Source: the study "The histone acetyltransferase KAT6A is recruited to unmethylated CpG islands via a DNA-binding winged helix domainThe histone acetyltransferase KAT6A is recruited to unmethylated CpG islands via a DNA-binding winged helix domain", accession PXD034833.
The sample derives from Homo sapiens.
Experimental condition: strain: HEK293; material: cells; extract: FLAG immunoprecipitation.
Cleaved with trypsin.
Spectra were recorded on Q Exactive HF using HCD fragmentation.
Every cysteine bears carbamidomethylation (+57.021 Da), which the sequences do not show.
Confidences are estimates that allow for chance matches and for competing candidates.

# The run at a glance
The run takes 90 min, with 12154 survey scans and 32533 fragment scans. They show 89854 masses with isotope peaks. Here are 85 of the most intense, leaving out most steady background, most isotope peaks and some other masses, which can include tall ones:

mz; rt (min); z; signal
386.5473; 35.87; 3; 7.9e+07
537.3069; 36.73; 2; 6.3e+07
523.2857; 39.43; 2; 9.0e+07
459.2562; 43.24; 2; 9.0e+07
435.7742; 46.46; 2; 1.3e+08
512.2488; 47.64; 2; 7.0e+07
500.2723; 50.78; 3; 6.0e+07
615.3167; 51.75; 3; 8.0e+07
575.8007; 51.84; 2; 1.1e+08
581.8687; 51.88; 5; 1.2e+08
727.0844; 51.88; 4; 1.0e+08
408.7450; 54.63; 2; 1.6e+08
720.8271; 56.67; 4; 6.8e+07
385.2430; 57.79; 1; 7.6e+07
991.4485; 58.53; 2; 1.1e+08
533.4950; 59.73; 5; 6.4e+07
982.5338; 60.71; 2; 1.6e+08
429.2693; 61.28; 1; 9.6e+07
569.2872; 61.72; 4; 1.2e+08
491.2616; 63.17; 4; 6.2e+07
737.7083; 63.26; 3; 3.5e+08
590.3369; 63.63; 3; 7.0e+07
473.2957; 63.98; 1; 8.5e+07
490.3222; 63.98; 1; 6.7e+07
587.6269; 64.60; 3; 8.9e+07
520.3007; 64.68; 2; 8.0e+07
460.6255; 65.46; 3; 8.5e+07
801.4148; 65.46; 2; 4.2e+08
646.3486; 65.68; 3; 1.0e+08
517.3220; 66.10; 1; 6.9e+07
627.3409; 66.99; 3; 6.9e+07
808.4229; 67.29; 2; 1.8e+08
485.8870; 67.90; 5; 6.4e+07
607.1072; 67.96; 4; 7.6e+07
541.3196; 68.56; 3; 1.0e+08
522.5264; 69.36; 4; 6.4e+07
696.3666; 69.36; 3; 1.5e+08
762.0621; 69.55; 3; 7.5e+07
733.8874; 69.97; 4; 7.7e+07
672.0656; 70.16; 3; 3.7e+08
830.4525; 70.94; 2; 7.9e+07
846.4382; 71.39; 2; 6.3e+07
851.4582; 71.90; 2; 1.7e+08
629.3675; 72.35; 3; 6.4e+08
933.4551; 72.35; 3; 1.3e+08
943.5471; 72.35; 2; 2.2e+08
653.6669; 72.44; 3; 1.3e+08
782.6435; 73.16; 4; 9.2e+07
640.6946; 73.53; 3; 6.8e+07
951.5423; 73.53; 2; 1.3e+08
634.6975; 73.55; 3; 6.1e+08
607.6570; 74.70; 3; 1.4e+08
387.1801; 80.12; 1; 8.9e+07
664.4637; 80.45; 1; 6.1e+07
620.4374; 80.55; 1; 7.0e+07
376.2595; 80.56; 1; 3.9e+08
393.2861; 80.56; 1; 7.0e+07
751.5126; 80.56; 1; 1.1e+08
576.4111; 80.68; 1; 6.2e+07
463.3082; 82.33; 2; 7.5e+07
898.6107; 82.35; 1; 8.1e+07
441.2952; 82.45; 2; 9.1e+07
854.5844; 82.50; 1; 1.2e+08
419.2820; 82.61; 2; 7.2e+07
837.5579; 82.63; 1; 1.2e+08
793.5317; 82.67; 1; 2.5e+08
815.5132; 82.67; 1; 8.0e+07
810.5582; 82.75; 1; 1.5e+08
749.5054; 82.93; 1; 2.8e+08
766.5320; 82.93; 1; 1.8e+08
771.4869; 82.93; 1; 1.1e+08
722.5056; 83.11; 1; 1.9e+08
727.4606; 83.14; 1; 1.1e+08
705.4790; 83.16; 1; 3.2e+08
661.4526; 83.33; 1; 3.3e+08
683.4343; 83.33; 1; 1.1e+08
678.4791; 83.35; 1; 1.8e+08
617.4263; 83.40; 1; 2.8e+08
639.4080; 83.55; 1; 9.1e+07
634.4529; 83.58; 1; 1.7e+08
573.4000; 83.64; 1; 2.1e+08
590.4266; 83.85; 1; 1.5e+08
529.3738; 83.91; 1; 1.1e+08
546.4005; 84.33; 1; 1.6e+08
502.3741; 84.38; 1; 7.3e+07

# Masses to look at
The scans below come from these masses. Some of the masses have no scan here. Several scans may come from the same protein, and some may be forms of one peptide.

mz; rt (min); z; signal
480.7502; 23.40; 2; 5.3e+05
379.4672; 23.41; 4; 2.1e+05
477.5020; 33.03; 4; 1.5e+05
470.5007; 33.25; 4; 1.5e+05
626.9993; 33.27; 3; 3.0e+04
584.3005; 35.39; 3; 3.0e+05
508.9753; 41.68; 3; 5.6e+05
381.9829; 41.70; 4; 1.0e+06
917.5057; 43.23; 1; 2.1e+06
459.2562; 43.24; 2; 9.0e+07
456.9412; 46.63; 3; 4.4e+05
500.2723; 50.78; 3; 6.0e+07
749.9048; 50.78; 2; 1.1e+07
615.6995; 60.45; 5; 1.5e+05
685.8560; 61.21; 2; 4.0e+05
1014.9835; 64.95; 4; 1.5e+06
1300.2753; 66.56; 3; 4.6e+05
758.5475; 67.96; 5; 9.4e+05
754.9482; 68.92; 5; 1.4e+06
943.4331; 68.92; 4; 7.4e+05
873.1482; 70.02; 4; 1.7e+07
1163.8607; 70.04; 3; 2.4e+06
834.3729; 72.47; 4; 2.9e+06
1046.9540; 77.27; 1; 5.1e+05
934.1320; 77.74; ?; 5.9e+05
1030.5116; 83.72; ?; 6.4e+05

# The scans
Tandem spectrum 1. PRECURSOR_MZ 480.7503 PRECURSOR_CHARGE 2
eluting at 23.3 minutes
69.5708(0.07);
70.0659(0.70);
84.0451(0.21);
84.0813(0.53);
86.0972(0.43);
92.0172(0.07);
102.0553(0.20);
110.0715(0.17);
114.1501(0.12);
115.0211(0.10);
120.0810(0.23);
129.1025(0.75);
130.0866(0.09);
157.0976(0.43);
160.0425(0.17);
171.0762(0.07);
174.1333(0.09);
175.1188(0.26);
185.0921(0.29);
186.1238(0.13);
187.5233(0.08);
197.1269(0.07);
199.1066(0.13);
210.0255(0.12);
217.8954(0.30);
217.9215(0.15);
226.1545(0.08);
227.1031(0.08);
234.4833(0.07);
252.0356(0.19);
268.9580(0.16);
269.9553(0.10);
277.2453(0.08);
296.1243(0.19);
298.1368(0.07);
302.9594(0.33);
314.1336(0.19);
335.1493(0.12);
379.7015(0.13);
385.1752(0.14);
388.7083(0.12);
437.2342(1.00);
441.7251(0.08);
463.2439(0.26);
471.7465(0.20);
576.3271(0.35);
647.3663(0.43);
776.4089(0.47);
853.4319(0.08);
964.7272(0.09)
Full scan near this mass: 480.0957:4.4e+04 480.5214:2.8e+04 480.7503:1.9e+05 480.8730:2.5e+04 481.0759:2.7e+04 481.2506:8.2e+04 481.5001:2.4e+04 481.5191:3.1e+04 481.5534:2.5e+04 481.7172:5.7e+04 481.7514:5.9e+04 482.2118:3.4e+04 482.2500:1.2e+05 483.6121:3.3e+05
Match: SPEALKCR
Probability: 0.99
Alternatives: none close
Peak assignments:
70.0659	Imm-P
84.0451	Imm-E-H2O
84.0813	Imm-K-NH3
86.0972	Imm-L/I
102.0553	Imm-E
157.0976	a2
175.1188	y1
185.0921	b2
199.1066	int. PE-CO
227.1031	int. PE
296.1243	b3-H2O
314.1336	b3
335.1493	y2
379.7015	y6-H2O++
385.1752	b4
388.7083	y6++
437.2342	y7++
463.2439	y3
471.7465	prec-H2O++
576.3271	y4
647.3663	y5
776.4089	y6

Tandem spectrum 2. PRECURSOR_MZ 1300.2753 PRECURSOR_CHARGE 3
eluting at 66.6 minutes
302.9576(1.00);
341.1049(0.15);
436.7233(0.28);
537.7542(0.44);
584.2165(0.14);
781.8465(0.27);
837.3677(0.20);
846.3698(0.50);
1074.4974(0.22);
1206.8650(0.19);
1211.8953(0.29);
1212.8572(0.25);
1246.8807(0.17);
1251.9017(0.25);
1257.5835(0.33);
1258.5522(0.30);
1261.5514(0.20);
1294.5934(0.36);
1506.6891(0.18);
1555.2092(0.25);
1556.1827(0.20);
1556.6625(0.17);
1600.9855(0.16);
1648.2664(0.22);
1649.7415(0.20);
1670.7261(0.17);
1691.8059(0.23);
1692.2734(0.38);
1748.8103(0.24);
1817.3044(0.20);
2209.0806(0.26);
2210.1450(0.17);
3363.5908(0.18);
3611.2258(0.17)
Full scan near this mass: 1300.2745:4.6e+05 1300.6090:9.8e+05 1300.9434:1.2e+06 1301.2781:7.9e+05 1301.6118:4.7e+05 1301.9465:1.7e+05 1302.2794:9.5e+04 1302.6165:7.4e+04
Match: KHHNSSVVTETISETTEVLDEPFEDSDSERPMPR
Probability: 0.90
Alternatives: none close
Peak assignments:
436.7233	y7++
537.7542	y9++
781.8465	y13++
837.3677	y14-H2O++
846.3698	y14++
1074.4974	y9
1211.8953	y32+++
1294.5934	prec-NH3+++
1555.2092	y27++
1648.2664	y29++
1748.8103	b31++
1817.3044	y32++

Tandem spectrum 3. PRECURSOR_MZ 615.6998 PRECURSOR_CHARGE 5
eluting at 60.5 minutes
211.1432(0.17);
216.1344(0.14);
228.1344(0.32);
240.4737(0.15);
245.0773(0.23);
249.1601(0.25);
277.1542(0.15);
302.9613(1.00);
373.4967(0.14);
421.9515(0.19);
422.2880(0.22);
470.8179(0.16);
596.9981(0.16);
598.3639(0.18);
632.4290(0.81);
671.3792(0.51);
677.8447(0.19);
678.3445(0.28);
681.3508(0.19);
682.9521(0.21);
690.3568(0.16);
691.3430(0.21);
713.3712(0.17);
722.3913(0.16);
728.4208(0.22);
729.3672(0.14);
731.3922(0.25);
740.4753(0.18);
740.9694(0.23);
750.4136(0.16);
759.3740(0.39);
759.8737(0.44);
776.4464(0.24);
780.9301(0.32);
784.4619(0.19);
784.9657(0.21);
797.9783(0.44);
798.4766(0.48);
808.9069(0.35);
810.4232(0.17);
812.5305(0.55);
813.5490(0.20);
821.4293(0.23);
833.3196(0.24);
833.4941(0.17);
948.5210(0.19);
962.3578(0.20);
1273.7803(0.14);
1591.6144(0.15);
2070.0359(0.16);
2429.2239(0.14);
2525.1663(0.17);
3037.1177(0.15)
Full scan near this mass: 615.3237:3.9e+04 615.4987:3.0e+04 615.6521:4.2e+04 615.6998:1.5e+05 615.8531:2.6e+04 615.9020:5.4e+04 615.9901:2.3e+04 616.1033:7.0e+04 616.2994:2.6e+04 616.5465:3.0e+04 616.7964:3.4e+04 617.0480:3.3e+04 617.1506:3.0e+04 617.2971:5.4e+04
Match: SKDEEEDEESDDADDTPILKPVSLLRK as its M+1 isotope
Probability: 0.90
Alternatives: none close
Peak assignments:
216.1344	b2
421.9515	y11+++
422.2880	y11+++ isotope
470.8179	y8++
632.4290	y11++
682.9521	y12++
740.4753	y13++
797.9783	y14++
798.4766	y14++ isotope
812.5305	y7
833.3196	b7
833.4941	y15++
948.5210	y17++
962.3578	b8

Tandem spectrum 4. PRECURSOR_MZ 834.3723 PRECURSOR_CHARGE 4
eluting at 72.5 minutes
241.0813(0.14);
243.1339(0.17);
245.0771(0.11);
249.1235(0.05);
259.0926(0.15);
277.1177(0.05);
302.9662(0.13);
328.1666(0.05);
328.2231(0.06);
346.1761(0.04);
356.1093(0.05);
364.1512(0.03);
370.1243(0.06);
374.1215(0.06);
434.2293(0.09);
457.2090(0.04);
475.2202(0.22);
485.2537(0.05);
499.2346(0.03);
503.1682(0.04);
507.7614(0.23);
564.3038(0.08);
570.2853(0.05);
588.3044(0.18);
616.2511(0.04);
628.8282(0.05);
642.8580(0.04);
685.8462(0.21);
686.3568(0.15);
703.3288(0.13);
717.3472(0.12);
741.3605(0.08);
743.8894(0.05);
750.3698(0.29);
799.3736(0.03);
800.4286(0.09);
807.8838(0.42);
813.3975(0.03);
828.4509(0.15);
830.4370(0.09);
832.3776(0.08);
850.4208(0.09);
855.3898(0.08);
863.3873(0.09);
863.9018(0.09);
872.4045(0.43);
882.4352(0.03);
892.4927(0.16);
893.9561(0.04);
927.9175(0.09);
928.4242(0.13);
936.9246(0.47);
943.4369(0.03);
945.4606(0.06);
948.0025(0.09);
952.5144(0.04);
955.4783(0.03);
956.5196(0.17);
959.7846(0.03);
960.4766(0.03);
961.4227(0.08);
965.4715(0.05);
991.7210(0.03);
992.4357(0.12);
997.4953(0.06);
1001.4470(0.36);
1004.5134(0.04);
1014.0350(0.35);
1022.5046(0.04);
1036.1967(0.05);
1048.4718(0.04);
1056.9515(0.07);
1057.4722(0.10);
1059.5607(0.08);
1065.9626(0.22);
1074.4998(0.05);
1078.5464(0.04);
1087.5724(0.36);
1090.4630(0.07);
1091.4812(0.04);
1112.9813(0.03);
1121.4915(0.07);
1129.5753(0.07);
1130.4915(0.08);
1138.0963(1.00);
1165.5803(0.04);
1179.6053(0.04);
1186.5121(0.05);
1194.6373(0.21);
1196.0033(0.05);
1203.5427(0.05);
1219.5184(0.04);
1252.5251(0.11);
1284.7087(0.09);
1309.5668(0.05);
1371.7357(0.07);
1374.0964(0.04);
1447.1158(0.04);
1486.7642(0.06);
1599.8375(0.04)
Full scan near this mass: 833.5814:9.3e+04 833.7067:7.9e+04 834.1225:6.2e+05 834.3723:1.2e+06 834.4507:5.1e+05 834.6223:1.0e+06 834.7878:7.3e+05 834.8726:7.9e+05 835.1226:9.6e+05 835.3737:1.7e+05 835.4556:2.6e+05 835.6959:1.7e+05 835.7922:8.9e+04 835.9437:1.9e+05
Match: LEPTFEIDEEEEEEDENELFPREYFR as its M+1 isotope
Probability: 0.99
Alternatives: none close
Peak assignments:
241.0813	int. EE-H2O
243.1339	b2
245.0771	int. DE
249.1235	int. TF
259.0926	int. EE
277.1177	int. FE
328.1666	int. PTF-H2O
346.1761	int. PTF
356.1093	int. DEE-H2O
374.1215	int. DEE
434.2293	y6++
475.2202	int. EPTF
485.2537	y3
507.7614	y7++
564.3038	y8++
588.3044	b5
628.8282	y9++
685.8462	y10++
703.3288	int. PTFEID
717.3472	b6
741.3605	y11-H2O++
750.3698	y11++
799.3736	y12-NH3++
807.8838	y12++
830.4370	b7
850.4208	y6-NH3
872.4045	y13++
927.9175	y14-H2O++
928.4242	y14-H2O++ isotope
936.9246	y14++
945.4606	b8
992.4357	y15-H2O++
997.4953	y7-NH3
1001.4470	y15++
1056.9515	y16-H2O++
1065.9626	y16++
1074.4998	b9
1121.4915	y17-H2O++
1130.4915	y17++
1203.5427	b10
1252.5251	y19++
1447.1158	y22++

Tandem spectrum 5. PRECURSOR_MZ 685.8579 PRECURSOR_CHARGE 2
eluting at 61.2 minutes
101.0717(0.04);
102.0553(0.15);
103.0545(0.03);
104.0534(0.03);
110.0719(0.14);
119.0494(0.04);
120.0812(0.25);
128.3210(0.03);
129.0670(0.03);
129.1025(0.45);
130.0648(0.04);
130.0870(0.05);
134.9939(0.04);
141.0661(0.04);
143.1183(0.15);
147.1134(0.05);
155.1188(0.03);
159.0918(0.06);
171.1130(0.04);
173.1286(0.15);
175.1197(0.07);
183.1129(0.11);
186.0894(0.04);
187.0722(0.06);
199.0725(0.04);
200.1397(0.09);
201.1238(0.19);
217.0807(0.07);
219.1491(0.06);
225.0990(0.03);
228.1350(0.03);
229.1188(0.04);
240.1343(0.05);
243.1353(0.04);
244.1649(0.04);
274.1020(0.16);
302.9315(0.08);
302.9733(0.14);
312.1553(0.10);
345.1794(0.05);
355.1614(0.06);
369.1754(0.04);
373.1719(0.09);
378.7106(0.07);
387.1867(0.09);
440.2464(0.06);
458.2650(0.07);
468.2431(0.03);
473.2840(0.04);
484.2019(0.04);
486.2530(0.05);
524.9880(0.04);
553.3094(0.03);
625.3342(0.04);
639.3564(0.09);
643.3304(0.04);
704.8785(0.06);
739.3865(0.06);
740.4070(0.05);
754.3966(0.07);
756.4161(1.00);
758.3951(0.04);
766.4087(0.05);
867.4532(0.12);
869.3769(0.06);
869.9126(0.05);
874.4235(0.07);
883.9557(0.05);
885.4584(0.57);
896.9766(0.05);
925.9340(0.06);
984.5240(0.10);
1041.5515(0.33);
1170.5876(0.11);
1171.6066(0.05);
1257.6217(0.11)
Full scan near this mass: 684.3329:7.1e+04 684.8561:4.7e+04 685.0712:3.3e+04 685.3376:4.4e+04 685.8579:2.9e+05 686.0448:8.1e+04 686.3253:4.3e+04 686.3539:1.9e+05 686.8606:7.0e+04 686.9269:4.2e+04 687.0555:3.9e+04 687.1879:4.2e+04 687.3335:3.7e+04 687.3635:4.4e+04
Match: LSEGVEPWRGQL
Probability: 0.99
Alternatives: none close
Peak assignments:
101.0717	Imm-Q
102.0553	Imm-E
159.0918	Imm-W
173.1286	a2
183.1129	b2-H2O
186.0894	int. GQ
187.0722	int. EG
199.0725	int. SE-H2O
201.1238	b2
217.0807	int. SE
229.1188	int. VE
243.1353	y2-NH3
274.1020	int. SEG
312.1553	b3-H2O
369.1754	b4-H2O
373.1719	int. SEGV
378.7106	y6++
387.1867	b4
468.2431	b5-H2O
473.2840	y4
486.2530	b5
739.3865	y6-NH3
756.4161	y6
867.4532	y7-H2O
885.4584	y7
984.5240	y8
1041.5515	y9
1170.5876	y10
1257.6217	y11

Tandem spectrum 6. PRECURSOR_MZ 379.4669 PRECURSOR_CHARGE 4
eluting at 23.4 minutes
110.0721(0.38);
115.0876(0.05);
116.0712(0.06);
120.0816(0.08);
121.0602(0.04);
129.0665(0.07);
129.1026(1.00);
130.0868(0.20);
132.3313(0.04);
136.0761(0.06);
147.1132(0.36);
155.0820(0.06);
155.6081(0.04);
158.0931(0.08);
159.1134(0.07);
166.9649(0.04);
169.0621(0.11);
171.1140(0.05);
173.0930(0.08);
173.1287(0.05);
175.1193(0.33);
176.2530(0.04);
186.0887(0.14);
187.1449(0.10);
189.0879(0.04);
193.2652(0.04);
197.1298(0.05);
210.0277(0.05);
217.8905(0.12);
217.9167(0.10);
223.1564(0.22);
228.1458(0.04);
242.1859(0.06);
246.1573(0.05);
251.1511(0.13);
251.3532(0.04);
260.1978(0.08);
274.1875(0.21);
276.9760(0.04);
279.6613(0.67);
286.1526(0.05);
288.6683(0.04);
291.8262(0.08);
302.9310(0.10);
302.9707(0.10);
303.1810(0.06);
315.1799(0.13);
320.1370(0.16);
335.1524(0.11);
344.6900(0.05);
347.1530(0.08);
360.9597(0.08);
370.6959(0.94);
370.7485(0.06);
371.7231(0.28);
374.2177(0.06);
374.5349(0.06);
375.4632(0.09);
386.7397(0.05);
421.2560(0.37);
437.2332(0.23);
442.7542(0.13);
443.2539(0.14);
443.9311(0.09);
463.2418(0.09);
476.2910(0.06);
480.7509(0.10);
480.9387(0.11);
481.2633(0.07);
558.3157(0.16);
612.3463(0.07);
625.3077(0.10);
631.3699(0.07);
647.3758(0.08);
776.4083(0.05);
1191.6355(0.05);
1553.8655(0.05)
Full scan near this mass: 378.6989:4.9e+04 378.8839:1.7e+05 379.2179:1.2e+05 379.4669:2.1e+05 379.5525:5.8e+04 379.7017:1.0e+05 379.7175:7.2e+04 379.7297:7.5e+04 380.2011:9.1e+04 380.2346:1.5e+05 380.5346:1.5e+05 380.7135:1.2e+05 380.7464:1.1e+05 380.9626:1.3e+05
Relative to scan 1, this peptide measures about 554.35 Da heavier. Recurring here: scan 1's y1, y2, y3, y5, y6 and y7++.
Match: GQLKKSPEALKCR
Probability: 0.99
Alternatives: none close
Peak assignments:
158.0931	a2
169.0621	b2-NH3
175.1193	y1
186.0887	b2
288.6683	y4++
291.8262	y7+++
335.1524	y2
437.2332	y7++
443.9311	y11+++
463.2418	y3
480.7509	y8++
558.3157	y4-H2O
647.3758	y5
776.4083	y6

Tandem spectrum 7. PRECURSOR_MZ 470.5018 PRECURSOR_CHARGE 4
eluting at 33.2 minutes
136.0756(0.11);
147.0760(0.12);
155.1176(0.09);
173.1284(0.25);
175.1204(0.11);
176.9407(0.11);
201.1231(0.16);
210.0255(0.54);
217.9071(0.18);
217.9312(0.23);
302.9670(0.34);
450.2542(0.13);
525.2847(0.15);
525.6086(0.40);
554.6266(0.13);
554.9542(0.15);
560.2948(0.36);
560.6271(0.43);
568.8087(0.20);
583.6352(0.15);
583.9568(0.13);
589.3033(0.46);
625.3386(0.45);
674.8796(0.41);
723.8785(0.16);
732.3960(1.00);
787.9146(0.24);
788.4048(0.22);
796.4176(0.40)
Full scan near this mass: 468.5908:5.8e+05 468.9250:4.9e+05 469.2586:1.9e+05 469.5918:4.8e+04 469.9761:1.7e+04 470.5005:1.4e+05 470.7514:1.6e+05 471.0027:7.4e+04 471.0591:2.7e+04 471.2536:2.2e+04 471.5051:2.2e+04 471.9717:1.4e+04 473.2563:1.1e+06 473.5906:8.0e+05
Match: LSSQDVLRCQSSSKRK
Probability: 0.99
Alternatives: none close
Peak assignments:
173.1284	a2
201.1231	b2
450.2542	b8++
560.2948	y14+++
560.6271	y14+++ isotope
568.8087	y9++
589.3033	y15+++
625.3386	y10++
674.8796	y11++
723.8785	y12-NH3++
732.3960	y12++
787.9146	y13-NH3++
796.4176	y13++

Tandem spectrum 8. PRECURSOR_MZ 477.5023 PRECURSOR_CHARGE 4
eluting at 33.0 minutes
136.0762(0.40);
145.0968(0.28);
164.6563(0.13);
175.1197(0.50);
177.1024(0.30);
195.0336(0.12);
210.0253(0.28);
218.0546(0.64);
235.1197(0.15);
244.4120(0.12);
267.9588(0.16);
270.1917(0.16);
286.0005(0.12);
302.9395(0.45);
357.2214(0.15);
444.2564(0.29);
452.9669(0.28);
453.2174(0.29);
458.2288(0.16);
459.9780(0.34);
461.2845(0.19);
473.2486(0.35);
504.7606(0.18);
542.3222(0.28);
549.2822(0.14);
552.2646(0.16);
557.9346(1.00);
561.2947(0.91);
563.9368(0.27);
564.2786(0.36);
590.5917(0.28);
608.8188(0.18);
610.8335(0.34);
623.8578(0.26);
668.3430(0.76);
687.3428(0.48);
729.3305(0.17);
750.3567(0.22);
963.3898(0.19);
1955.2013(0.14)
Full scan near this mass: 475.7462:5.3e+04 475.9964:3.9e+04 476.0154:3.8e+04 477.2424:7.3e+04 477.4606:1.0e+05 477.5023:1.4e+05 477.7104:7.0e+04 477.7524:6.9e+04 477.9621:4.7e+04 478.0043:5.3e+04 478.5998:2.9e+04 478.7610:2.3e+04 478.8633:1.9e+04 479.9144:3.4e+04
Match: RLSSQDVLRCQSSSKR
Probability: 0.99
Alternatives: none close
Peak assignments:
175.1197	y1
270.1917	b2
357.2214	b3
444.2564	b4
473.2486	prec-NH3++++
504.7606	y8++
561.2947	y9++
610.8335	y10++
668.3430	y11++
687.3428	b6

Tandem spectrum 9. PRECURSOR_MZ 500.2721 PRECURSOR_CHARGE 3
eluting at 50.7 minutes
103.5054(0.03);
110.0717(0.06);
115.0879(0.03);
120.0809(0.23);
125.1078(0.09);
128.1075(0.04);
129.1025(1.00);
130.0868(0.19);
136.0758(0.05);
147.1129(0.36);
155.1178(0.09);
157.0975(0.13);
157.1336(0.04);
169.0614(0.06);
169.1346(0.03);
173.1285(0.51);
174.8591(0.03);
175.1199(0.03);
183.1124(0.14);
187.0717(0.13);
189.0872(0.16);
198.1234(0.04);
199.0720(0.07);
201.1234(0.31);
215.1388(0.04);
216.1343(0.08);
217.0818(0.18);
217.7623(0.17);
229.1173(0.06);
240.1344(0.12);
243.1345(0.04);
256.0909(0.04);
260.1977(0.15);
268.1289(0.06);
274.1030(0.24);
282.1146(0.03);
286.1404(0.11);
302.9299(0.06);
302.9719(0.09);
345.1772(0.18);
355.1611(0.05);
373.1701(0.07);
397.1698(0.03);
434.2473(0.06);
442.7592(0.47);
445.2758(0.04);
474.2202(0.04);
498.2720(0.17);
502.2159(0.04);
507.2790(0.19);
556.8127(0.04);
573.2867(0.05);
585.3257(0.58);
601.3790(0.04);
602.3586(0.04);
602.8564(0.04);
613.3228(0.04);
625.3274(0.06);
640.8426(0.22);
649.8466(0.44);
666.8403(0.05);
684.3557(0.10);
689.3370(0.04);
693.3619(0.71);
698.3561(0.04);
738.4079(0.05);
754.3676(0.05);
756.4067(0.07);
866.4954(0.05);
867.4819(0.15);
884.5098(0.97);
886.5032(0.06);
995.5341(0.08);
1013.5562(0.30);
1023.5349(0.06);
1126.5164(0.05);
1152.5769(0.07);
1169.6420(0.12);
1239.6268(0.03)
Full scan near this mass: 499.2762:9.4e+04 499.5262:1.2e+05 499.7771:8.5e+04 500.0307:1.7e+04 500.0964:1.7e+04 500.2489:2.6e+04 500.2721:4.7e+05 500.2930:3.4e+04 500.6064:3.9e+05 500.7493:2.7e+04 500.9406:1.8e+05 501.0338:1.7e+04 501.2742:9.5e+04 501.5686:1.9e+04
Relative to scan 5, this peptide measures about 128.09 Da heavier. The peaks in common include scan 5's b2. Shifted by that mass, divided by the ion's charge: that scan's y4 to 601.3790 (y5 here), y6 to 884.5098 (y7 here), y6++ to 442.7592 (y7++ here), y7 to 1013.5562 (y8 here), y9 to 1169.6420 (y10 here).
Match: LSEGVEPWRGQLK
Probability: 0.99
Alternatives: none close
Peak assignments:
129.1025	y1-H2O
130.0868	y1-NH3
147.1129	y1
157.0975	int. GV
169.0614	int. EG-H2O
173.1285	a2
183.1124	b2-H2O
187.0717	int. EG
189.0872	int. SE-CO
199.0720	int. SE-H2O
201.1234	b2
217.0818	int. SE
229.1173	int. VE
256.0909	int. SEG-H2O
260.1977	y2
268.1289	int. EGV-H2O
274.1030	int. SEG
286.1404	int. EGV
373.1701	int. SEGV
434.2473	y7-NH3++
442.7592	y7++
445.2758	y4
498.2720	y8-H2O++
507.2790	y8++
556.8127	y9++
585.3257	y10++
601.3790	y5
640.8426	y11-H2O++
649.8466	y11++
684.3557	y12-H2O++
693.3619	y12++
738.4079	int. PWRGQL
867.4819	y7-NH3
884.5098	y7
995.5341	y8-H2O
1013.5562	y8
1169.6420	y10

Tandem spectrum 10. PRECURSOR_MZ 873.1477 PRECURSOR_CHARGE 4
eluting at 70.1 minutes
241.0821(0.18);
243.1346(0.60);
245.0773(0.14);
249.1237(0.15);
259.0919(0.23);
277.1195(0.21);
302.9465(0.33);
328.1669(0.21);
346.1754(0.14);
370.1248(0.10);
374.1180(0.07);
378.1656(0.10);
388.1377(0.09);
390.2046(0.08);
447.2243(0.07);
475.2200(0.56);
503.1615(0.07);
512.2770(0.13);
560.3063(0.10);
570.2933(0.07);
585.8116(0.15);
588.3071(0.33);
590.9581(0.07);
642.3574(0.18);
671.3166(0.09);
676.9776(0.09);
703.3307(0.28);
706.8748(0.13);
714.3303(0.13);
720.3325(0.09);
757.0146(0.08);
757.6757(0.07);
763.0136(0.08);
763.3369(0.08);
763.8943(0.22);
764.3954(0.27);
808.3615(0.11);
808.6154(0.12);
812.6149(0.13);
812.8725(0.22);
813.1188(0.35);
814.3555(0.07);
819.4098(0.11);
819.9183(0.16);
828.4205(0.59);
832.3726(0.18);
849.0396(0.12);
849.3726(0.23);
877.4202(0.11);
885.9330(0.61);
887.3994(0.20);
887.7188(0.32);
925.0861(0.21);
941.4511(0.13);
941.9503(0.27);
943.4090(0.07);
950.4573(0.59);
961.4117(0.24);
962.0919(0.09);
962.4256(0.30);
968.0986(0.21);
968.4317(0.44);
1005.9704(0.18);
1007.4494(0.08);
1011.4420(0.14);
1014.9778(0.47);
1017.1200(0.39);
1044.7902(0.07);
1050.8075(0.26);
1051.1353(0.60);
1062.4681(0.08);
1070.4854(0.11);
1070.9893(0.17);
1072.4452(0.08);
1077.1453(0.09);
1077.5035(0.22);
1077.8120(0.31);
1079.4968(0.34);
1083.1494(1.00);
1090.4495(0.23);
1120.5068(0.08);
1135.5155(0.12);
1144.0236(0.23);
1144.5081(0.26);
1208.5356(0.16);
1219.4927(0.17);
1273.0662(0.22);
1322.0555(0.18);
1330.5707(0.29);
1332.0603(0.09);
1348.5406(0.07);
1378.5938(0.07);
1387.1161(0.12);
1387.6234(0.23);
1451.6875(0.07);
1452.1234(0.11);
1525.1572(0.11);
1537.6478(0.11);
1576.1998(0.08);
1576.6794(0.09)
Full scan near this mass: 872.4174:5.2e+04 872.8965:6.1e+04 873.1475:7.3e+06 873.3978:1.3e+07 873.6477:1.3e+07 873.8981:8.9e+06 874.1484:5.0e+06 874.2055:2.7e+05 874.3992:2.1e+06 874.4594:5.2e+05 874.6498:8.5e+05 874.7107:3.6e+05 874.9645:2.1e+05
Match: LEPTFEIDEEEEEEDENELFPREYFRR
Probability: 0.99
Alternatives: none close
Peak assignments:
241.0821	int. EE-H2O
243.1346	b2
245.0773	int. DE
249.1237	int. TF
259.0919	int. EE
277.1195	int. FE
328.1669	int. PTF-H2O
346.1754	int. PTF
370.1248	int. EEE-H2O
374.1180	int. DEE
378.1656	int. TFE
388.1377	int. EEE
390.2046	int. FEI
475.2200	int. EPTF
503.1615	int. DEEE
512.2770	y7++
560.3063	a5
570.2933	b5-H2O
585.8116	y8++
588.3071	b5
590.9581	y13+++
642.3574	y9++
676.9776	y15+++
703.3307	int. PTFEID
706.8748	y10++
763.0136	y17+++
763.8943	y11++
764.3954	y11++ isotope
812.6149	y25++++
812.8725	y25++++ isotope
813.1188	y25++++ 2nd isotope
819.4098	y12-H2O++
819.9183	y12-NH3++
828.4205	y12++
849.0396	y19+++
849.3726	y19+++ isotope
877.4202	y13-NH3++
885.9330	y13++
887.3994	y20+++
925.0861	y21+++
941.4511	y14-H2O++
941.9503	y14-NH3++
950.4573	y14++
968.0986	y22+++
968.4317	y22+++ isotope
1005.9704	y15-H2O++
1014.9778	y15++
1017.1200	y23+++
1050.8075	y24+++
1051.1353	y24+++ isotope
1070.4854	y16-H2O++
1070.9893	y16-NH3++
1079.4968	y16++
1083.1494	y25+++
1135.5155	y17-NH3++
1144.0236	y17++
1208.5356	y18++
1273.0662	y19++
1322.0555	y20-NH3++
1330.5707	y20++
1378.5938	y21-NH3++
1387.1161	y21++
1387.6234	y21++ isotope
1525.1572	y23++

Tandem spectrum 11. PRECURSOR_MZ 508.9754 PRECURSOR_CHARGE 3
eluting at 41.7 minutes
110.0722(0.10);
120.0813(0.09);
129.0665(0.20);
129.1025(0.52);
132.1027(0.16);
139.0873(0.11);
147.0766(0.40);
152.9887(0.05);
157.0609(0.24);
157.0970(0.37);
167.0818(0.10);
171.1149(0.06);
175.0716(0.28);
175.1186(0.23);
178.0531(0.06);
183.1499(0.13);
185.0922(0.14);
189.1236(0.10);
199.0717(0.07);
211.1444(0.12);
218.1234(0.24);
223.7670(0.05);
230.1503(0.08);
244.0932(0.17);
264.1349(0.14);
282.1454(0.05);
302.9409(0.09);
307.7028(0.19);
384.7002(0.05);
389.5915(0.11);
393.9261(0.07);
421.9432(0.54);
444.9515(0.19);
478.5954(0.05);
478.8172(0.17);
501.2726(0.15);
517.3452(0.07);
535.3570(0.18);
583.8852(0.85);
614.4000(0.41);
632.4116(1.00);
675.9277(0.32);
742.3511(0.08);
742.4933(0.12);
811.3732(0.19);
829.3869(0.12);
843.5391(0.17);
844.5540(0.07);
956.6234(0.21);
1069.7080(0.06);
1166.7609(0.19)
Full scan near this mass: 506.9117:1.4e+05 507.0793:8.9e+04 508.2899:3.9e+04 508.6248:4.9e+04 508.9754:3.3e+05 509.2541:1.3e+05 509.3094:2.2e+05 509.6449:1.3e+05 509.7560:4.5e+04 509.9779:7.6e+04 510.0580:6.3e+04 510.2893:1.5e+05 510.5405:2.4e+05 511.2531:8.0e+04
Match: SSSPPILTKPTLKR
Probability: 0.99
Alternatives: none close
Peak assignments:
147.0766	a2
157.0609	b2-H2O
157.0970	int. SP-CO
167.0818	int. SP-H2O
175.0716	b2
175.1186	y1
183.1499	int. PI-CO
185.0922	int. SP
211.1444	int. PI
230.1503	int. TK
244.0932	b3-H2O
264.1349	int. SPP-H2O
282.1454	int. SPP
307.7028	y5++
421.9432	y11+++
478.8172	y8++
517.3452	y4
535.3570	y9++
583.8852	y10++
614.4000	y5
632.4116	y11++
675.9277	y12++
742.4933	y6
843.5391	y7
956.6234	y8
1069.7080	y9
1166.7609	y10

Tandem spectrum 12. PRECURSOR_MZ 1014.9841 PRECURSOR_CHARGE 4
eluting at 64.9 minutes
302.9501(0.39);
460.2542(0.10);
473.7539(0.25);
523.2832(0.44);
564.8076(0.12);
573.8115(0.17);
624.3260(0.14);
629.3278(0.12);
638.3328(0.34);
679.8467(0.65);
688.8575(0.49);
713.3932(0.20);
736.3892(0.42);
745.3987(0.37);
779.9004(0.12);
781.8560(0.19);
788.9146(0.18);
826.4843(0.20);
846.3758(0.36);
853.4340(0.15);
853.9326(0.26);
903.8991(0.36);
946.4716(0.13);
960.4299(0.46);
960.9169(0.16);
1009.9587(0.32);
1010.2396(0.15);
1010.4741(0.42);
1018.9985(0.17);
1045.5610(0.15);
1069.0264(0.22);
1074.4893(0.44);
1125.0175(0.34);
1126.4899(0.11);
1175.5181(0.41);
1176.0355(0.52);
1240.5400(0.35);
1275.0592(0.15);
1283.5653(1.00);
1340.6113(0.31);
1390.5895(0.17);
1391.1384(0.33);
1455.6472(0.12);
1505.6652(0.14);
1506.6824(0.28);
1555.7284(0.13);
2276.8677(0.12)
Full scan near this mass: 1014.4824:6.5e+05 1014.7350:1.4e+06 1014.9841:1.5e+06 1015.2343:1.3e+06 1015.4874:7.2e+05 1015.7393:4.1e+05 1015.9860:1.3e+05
Match: RKHHNSSVVTETISETTEVLDEPFEDSDSERPMPR as its M+2 isotope
Probability: 0.90
Alternatives: none close
Peak assignments:
473.7539	b8++
523.2832	b9++
564.8076	b10-H2O++
573.8115	b10++
629.3278	b11-H2O++
638.3328	b11++
679.8467	b12-H2O++
688.8575	b12++
736.3892	b13-H2O++
745.3987	b13++
779.9004	b14-H2O++
781.8560	y13++
788.9146	b14++
846.3758	y14++
853.4340	b15++
853.9326	b15++ isotope
903.8991	y15++
960.4299	y16++
1009.9587	y17++
1010.2396	prec-NH3++++
1010.4741	b18-NH3++
1018.9985	b18++
1045.5610	b9
1074.4893	y9
1125.0175	y19++
1175.5181	y20++
1275.0592	y22-NH3++
1283.5653	y22++
1505.6652	y26++

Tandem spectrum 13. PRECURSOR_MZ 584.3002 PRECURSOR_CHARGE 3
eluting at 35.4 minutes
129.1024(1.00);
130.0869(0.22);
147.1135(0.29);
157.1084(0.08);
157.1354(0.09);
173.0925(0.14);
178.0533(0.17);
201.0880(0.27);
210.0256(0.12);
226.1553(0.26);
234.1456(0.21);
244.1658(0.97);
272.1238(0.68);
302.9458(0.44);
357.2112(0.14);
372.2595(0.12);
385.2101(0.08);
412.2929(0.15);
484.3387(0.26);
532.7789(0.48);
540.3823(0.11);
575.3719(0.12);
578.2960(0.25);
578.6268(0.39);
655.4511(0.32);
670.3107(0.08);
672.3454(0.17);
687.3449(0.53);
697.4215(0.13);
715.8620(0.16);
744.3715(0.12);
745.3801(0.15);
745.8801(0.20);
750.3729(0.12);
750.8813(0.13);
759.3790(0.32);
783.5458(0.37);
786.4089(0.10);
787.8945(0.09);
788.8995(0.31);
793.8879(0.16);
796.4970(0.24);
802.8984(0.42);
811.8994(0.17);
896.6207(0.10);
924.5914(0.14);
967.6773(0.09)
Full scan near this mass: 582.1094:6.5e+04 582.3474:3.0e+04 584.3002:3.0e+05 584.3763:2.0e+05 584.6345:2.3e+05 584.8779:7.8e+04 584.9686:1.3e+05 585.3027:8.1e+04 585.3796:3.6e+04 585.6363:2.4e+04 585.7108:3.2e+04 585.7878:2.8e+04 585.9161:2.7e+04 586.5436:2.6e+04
Match: RLSSQDVLRCQSSSK
Probability: 0.90
Alternatives: none close
Peak assignments:
129.1024	y1-H2O
130.0869	y1-NH3
147.1135	y1
234.1456	y2
532.7789	y9++
578.2960	prec-H2O+++
578.6268	prec-NH3+++
670.3107	b6-NH3
672.3454	b11++
687.3449	b6
715.8620	b12++
750.3729	b13-H2O++
750.8813	b13-H2O++ isotope
759.3790	b13++
786.4089	b7
788.8995	y14-H2O++
793.8879	b14-H2O++
802.8984	b14++
Likely also present: AEAIKALVKPK, charge 2, m/z 584.38; its peaks: b2 201.0880, y2 244.1658, b3 272.1238, y3 372.2595, b4 385.2101, y6 655.4511, b7 697.4215, y7 783.5458, b8 796.4970, b9 924.5914

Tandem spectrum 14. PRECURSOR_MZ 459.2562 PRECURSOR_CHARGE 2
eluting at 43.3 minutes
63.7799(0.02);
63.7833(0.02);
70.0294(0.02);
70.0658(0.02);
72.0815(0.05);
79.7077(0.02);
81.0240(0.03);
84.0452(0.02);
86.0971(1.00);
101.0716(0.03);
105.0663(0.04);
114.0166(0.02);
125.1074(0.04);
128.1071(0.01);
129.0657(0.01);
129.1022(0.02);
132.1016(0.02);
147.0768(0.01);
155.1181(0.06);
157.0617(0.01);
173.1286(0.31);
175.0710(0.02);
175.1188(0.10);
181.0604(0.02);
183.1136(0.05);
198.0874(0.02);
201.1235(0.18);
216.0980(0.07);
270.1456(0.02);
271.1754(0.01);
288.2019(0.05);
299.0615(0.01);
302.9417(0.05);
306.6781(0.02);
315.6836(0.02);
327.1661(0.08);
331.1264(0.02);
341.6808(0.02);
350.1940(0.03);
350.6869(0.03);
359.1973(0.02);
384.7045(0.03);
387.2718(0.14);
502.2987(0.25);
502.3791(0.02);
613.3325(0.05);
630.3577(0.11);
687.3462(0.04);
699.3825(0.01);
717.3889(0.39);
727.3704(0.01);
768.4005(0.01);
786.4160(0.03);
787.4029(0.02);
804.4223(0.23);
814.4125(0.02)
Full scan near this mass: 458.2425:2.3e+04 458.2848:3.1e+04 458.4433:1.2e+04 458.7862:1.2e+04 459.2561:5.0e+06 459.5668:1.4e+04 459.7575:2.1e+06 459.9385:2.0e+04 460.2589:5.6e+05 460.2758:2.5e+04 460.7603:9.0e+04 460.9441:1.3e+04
Match: LSSQDVLR
Probability: 0.99
Alternatives: none close
Peak assignments:
72.0815	Imm-V
84.0452	Imm-Q-NH3
86.0971	Imm-L/I
101.0716	Imm-Q
147.0768	int. SS-CO
157.0617	int. SS-H2O
173.1286	a2
175.0710	int. SS
175.1188	y1
183.1136	b2-H2O
198.0874	int. SQ-H2O
201.1235	b2
216.0980	int. SQ
270.1456	b3-H2O
271.1754	y2-NH3
288.2019	y2
306.6781	y5-H2O++
315.6836	y5++
331.1264	int. SQD
350.1940	y6-H2O++
350.6869	y6-NH3++
359.1973	y6++
387.2718	y3
502.2987	y4
613.3325	y5-NH3
630.3577	y5
699.3825	y6-H2O
717.3889	y6
786.4160	y7-H2O
804.4223	y7

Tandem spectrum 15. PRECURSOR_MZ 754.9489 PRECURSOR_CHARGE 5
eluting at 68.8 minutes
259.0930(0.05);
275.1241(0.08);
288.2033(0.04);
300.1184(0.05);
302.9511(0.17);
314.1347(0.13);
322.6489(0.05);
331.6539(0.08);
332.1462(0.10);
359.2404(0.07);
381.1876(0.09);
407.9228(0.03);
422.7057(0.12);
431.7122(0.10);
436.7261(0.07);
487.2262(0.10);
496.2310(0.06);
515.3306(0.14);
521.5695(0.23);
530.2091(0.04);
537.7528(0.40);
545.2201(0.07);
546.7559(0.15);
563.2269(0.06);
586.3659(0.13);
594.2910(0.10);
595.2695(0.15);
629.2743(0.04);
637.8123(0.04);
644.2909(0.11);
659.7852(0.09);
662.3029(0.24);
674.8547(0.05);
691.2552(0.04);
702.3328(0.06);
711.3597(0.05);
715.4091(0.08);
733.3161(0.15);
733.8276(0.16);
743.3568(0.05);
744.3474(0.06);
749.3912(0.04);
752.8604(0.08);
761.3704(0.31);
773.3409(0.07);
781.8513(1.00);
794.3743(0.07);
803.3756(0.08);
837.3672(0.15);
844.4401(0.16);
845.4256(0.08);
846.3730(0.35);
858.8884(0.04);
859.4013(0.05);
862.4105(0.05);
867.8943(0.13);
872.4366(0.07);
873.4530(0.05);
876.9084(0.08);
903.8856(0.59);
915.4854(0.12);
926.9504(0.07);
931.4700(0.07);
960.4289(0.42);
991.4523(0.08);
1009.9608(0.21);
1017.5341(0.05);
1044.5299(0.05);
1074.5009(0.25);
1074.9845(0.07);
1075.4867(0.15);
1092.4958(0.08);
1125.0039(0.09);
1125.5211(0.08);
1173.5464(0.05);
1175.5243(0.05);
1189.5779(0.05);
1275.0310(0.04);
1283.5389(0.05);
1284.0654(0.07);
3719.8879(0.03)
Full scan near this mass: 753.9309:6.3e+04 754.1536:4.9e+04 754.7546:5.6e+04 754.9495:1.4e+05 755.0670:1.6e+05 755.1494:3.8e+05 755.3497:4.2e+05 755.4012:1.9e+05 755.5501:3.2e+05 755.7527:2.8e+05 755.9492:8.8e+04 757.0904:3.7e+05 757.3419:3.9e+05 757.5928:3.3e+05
Against scan 2, this peptide measures about 128.10 Da lighter. Shared peaks include that scan's y7++, y9, y9++, y13++ and y14++.
Match: HHNSSVVTETISETTEVLDEPFEDSDSERPMPR
Probability: 0.99
Alternatives: none close
Peak assignments:
275.1241	b2
314.1347	int. TET-H2O
322.6489	b6-H2O++
331.6539	b6++
332.1462	int. TET
381.1876	b7++
422.7057	b8-H2O++
431.7122	b8++
436.7261	y7++
487.2262	b9-H2O++
496.2310	b9++
521.5695	y13+++
537.7528	y9++
545.2201	b5-H2O
546.7559	b10++
563.2269	b5
594.2910	b11-H2O++
595.2695	y10++
637.8123	b12-H2O++
644.2909	b6-H2O
659.7852	y11++
662.3029	b6
691.2552	int. PFEDSD
702.3328	b13-H2O++
733.3161	y12++
743.3568	b7-H2O
744.3474	b7-NH3
752.8604	b14-H2O++
761.3704	b7
773.3409	y13-NH3++
781.8513	y13++
803.3756	b15-H2O++
837.3672	y14-H2O++
846.3730	y14++
862.4105	b8
867.8943	b16-H2O++
872.4366	y7
876.9084	b16++
903.8856	y15++
960.4289	y16++
991.4523	b9
1009.9608	y17++
1074.5009	y9
1075.4867	b10-NH3
1092.4958	b10
1125.0039	y19++
1175.5243	y20++
1275.0310	y22-NH3++

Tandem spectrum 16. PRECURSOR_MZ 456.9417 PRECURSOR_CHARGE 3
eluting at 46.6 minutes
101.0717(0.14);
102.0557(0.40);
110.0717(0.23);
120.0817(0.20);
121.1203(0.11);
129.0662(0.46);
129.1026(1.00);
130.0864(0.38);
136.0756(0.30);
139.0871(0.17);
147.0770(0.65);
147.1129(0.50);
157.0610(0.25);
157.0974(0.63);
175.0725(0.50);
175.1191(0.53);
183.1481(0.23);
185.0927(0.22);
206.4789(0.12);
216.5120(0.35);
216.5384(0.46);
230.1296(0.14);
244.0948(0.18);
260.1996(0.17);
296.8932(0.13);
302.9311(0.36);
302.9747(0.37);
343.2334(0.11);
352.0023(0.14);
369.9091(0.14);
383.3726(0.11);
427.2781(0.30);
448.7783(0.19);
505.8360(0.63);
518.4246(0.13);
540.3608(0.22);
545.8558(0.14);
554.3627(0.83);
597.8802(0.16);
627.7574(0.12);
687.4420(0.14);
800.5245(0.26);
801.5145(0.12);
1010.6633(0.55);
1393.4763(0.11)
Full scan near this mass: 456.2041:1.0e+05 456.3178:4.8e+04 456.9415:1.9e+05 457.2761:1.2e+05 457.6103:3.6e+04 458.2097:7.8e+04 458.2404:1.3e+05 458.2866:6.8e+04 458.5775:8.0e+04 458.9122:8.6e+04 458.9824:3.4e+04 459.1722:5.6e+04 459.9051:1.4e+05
Compared with scan 11, the neutral mass is about 156.10 Da lighter. Recurring here: scan 11's b2. Shifted by that mass, divided by the ion's charge: that scan's y7 to 687.4420 (y6 here), y8 to 800.5245 (y7 here), y10 to 1010.6633 (y9 here), y10++ to 505.8360 (y9++ here), y11++ to 554.3627 (y10++ here).
Match: SSSPPILTKPTLK
Probability: 0.99
Alternatives: none close
Peak assignments:
129.1026	y1-H2O
130.0864	y1-NH3
147.0770	a2
147.1129	y1
157.0610	b2-H2O
157.0974	int. SP-CO
175.0725	b2
185.0927	int. SP
244.0948	b3-H2O
260.1996	y2
343.2334	y3-H2O
369.9091	y10+++
505.8360	y9++
545.8558	y10-NH3++
554.3627	y10++
597.8802	y11++
687.4420	y6
800.5245	y7
1010.6633	y9

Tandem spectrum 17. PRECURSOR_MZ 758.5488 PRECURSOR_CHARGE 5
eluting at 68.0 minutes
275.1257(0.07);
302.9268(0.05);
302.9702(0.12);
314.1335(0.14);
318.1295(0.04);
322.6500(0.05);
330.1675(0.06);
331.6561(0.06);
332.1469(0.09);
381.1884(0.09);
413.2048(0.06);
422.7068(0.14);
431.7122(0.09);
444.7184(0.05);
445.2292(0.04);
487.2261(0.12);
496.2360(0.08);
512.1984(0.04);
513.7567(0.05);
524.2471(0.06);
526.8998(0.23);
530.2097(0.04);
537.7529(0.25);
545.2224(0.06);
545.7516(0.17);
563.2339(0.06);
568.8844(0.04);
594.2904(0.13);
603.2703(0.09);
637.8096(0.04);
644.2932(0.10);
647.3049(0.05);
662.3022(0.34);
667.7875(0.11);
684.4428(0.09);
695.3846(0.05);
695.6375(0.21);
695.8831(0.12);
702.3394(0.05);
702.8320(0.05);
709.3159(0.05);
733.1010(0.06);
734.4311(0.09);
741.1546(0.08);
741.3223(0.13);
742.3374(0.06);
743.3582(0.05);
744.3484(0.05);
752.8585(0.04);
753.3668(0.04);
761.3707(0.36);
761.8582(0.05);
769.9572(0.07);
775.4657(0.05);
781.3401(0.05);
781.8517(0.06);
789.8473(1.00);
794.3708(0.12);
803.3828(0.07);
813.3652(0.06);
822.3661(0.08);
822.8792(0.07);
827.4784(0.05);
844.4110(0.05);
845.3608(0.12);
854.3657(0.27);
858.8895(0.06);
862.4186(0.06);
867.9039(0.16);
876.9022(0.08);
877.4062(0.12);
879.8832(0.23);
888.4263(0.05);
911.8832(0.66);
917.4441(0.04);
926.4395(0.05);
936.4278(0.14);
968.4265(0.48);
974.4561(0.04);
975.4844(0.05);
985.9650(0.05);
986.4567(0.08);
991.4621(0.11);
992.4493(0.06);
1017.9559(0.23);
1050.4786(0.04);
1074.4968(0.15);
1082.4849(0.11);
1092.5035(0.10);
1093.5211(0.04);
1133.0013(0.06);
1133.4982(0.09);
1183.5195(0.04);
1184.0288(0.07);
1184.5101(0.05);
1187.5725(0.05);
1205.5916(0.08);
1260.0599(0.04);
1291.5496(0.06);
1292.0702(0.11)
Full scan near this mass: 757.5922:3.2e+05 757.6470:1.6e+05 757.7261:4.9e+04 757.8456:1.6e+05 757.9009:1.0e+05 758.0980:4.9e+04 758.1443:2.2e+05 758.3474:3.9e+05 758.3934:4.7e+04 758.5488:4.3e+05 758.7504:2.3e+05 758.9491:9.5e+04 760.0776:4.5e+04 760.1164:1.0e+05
Match: HHNSSVVTETISETTEVLDEPFEDSDSERPM[Oxidation]PR as its M+2 isotope
Probability: 0.95
Alternatives: none close
Peak assignments:
275.1257	b2
314.1335	int. TET-H2O
318.1295	int. SET
322.6500	b6-H2O++
330.1675	int. VTE
331.6561	b6++
332.1469	int. TET
381.1884	b7++
422.7068	b8-H2O++
431.7122	b8++
444.7184	y7++
445.2292	int. TETI
487.2261	b9-H2O++
496.2360	b9++
526.8998	y13+++
537.7529	b10-H2O++
545.2224	b5-H2O
545.7516	y9++
563.2339	b5
594.2904	b11-H2O++
603.2703	y10++
637.8096	b12-H2O++
644.2932	b6-H2O
662.3022	b6
667.7875	y11++
702.3394	b13-H2O++
702.8320	b13-NH3++
741.3223	y12++
743.3582	b7-H2O
744.3484	b7-NH3
752.8585	b14-H2O++
753.3668	b14-H2O++ isotope
761.3707	b7
761.8582	b14++
781.3401	y13-NH3++
789.8473	y13++
803.3828	b15-H2O++
822.3661	y14-CH4SO++
844.4110	b8-H2O
845.3608	y14-H2O++
854.3657	y14++
862.4186	b8
867.9039	b16-H2O++
876.9022	b16++
877.4062	b16++ isotope
879.8832	y15-CH4SO++
888.4263	y7
911.8832	y15++
917.4441	b17-H2O++
926.4395	b17++
936.4278	y16-CH4SO++
968.4265	y16++
974.4561	b18-NH3++
985.9650	y17-CH4SO++
991.4621	b9
1017.9559	y17++
1050.4786	y18-CH4SO++
1074.4968	b10-H2O
1082.4849	y18++
1092.5035	b10
1133.0013	y19++
1133.4982	y19++ isotope
1183.5195	y20++
1184.0288	y20++ isotope
1187.5725	b11-H2O
1205.5916	b11
1291.5496	y22++

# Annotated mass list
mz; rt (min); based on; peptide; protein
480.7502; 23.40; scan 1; SPEALKCR; KAT6A
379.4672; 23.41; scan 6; GQLKKSPEALKCR; KAT6A
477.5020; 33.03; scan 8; RLSSQDVLRCQSSSKR; KAT6A
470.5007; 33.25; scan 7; LSSQDVLRCQSSSKRK; KAT6A
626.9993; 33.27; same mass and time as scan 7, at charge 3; LSSQDVLRCQSSSKRK; KAT6A
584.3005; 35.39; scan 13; RLSSQDVLRCQSSSK; KAT6A
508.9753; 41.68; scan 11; SSSPPILTKPTLKR; KAT6A
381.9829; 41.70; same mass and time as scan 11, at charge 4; SSSPPILTKPTLKR; KAT6A
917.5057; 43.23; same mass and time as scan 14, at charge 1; LSSQDVLR; KAT6A
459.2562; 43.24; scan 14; LSSQDVLR; KAT6A
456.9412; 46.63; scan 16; SSSPPILTKPTLK; KAT6A
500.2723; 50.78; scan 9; LSEGVEPWRGQLK; KAT6A
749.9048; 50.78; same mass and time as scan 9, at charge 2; LSEGVEPWRGQLK; KAT6A
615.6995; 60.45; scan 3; SKDEEEDEESDDADDTPILKPVSLLRK as its M+1 isotope; KAT6A
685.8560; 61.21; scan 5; LSEGVEPWRGQL; KAT6A
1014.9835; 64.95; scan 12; RKHHNSSVVTETISETTEVLDEPFEDSDSERPMPR as its M+2 isotope; KAT6A
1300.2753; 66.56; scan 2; KHHNSSVVTETISETTEVLDEPFEDSDSERPMPR; KAT6A
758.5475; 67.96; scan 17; HHNSSVVTETISETTEVLDEPFEDSDSERPM[Oxidation]PR as its M+2 isotope; KAT6A
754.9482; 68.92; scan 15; HHNSSVVTETISETTEVLDEPFEDSDSERPMPR; KAT6A
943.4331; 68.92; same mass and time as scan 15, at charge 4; HHNSSVVTETISETTEVLDEPFEDSDSERPMPR; KAT6A
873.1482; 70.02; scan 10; LEPTFEIDEEEEEEDENELFPREYFRR; KAT6A
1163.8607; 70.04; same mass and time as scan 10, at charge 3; LEPTFEIDEEEEEEDENELFPREYFRR; KAT6A
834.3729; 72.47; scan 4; LEPTFEIDEEEEEEDENELFPREYFR as its M+1 isotope; KAT6A
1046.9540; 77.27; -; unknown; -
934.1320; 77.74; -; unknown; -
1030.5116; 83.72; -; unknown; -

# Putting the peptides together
- Scans 1, 2, 3, 4, 5, 6, 7, 8, 9, 10, 11, 12, 13, 14, 15, 16 and 17: 16 peptides of Histone acetyltransferase KAT6A (KAT6A, Q92794). These scans cover residues 940-961, 999-1012 and 1026-1130 of its 2004 residues.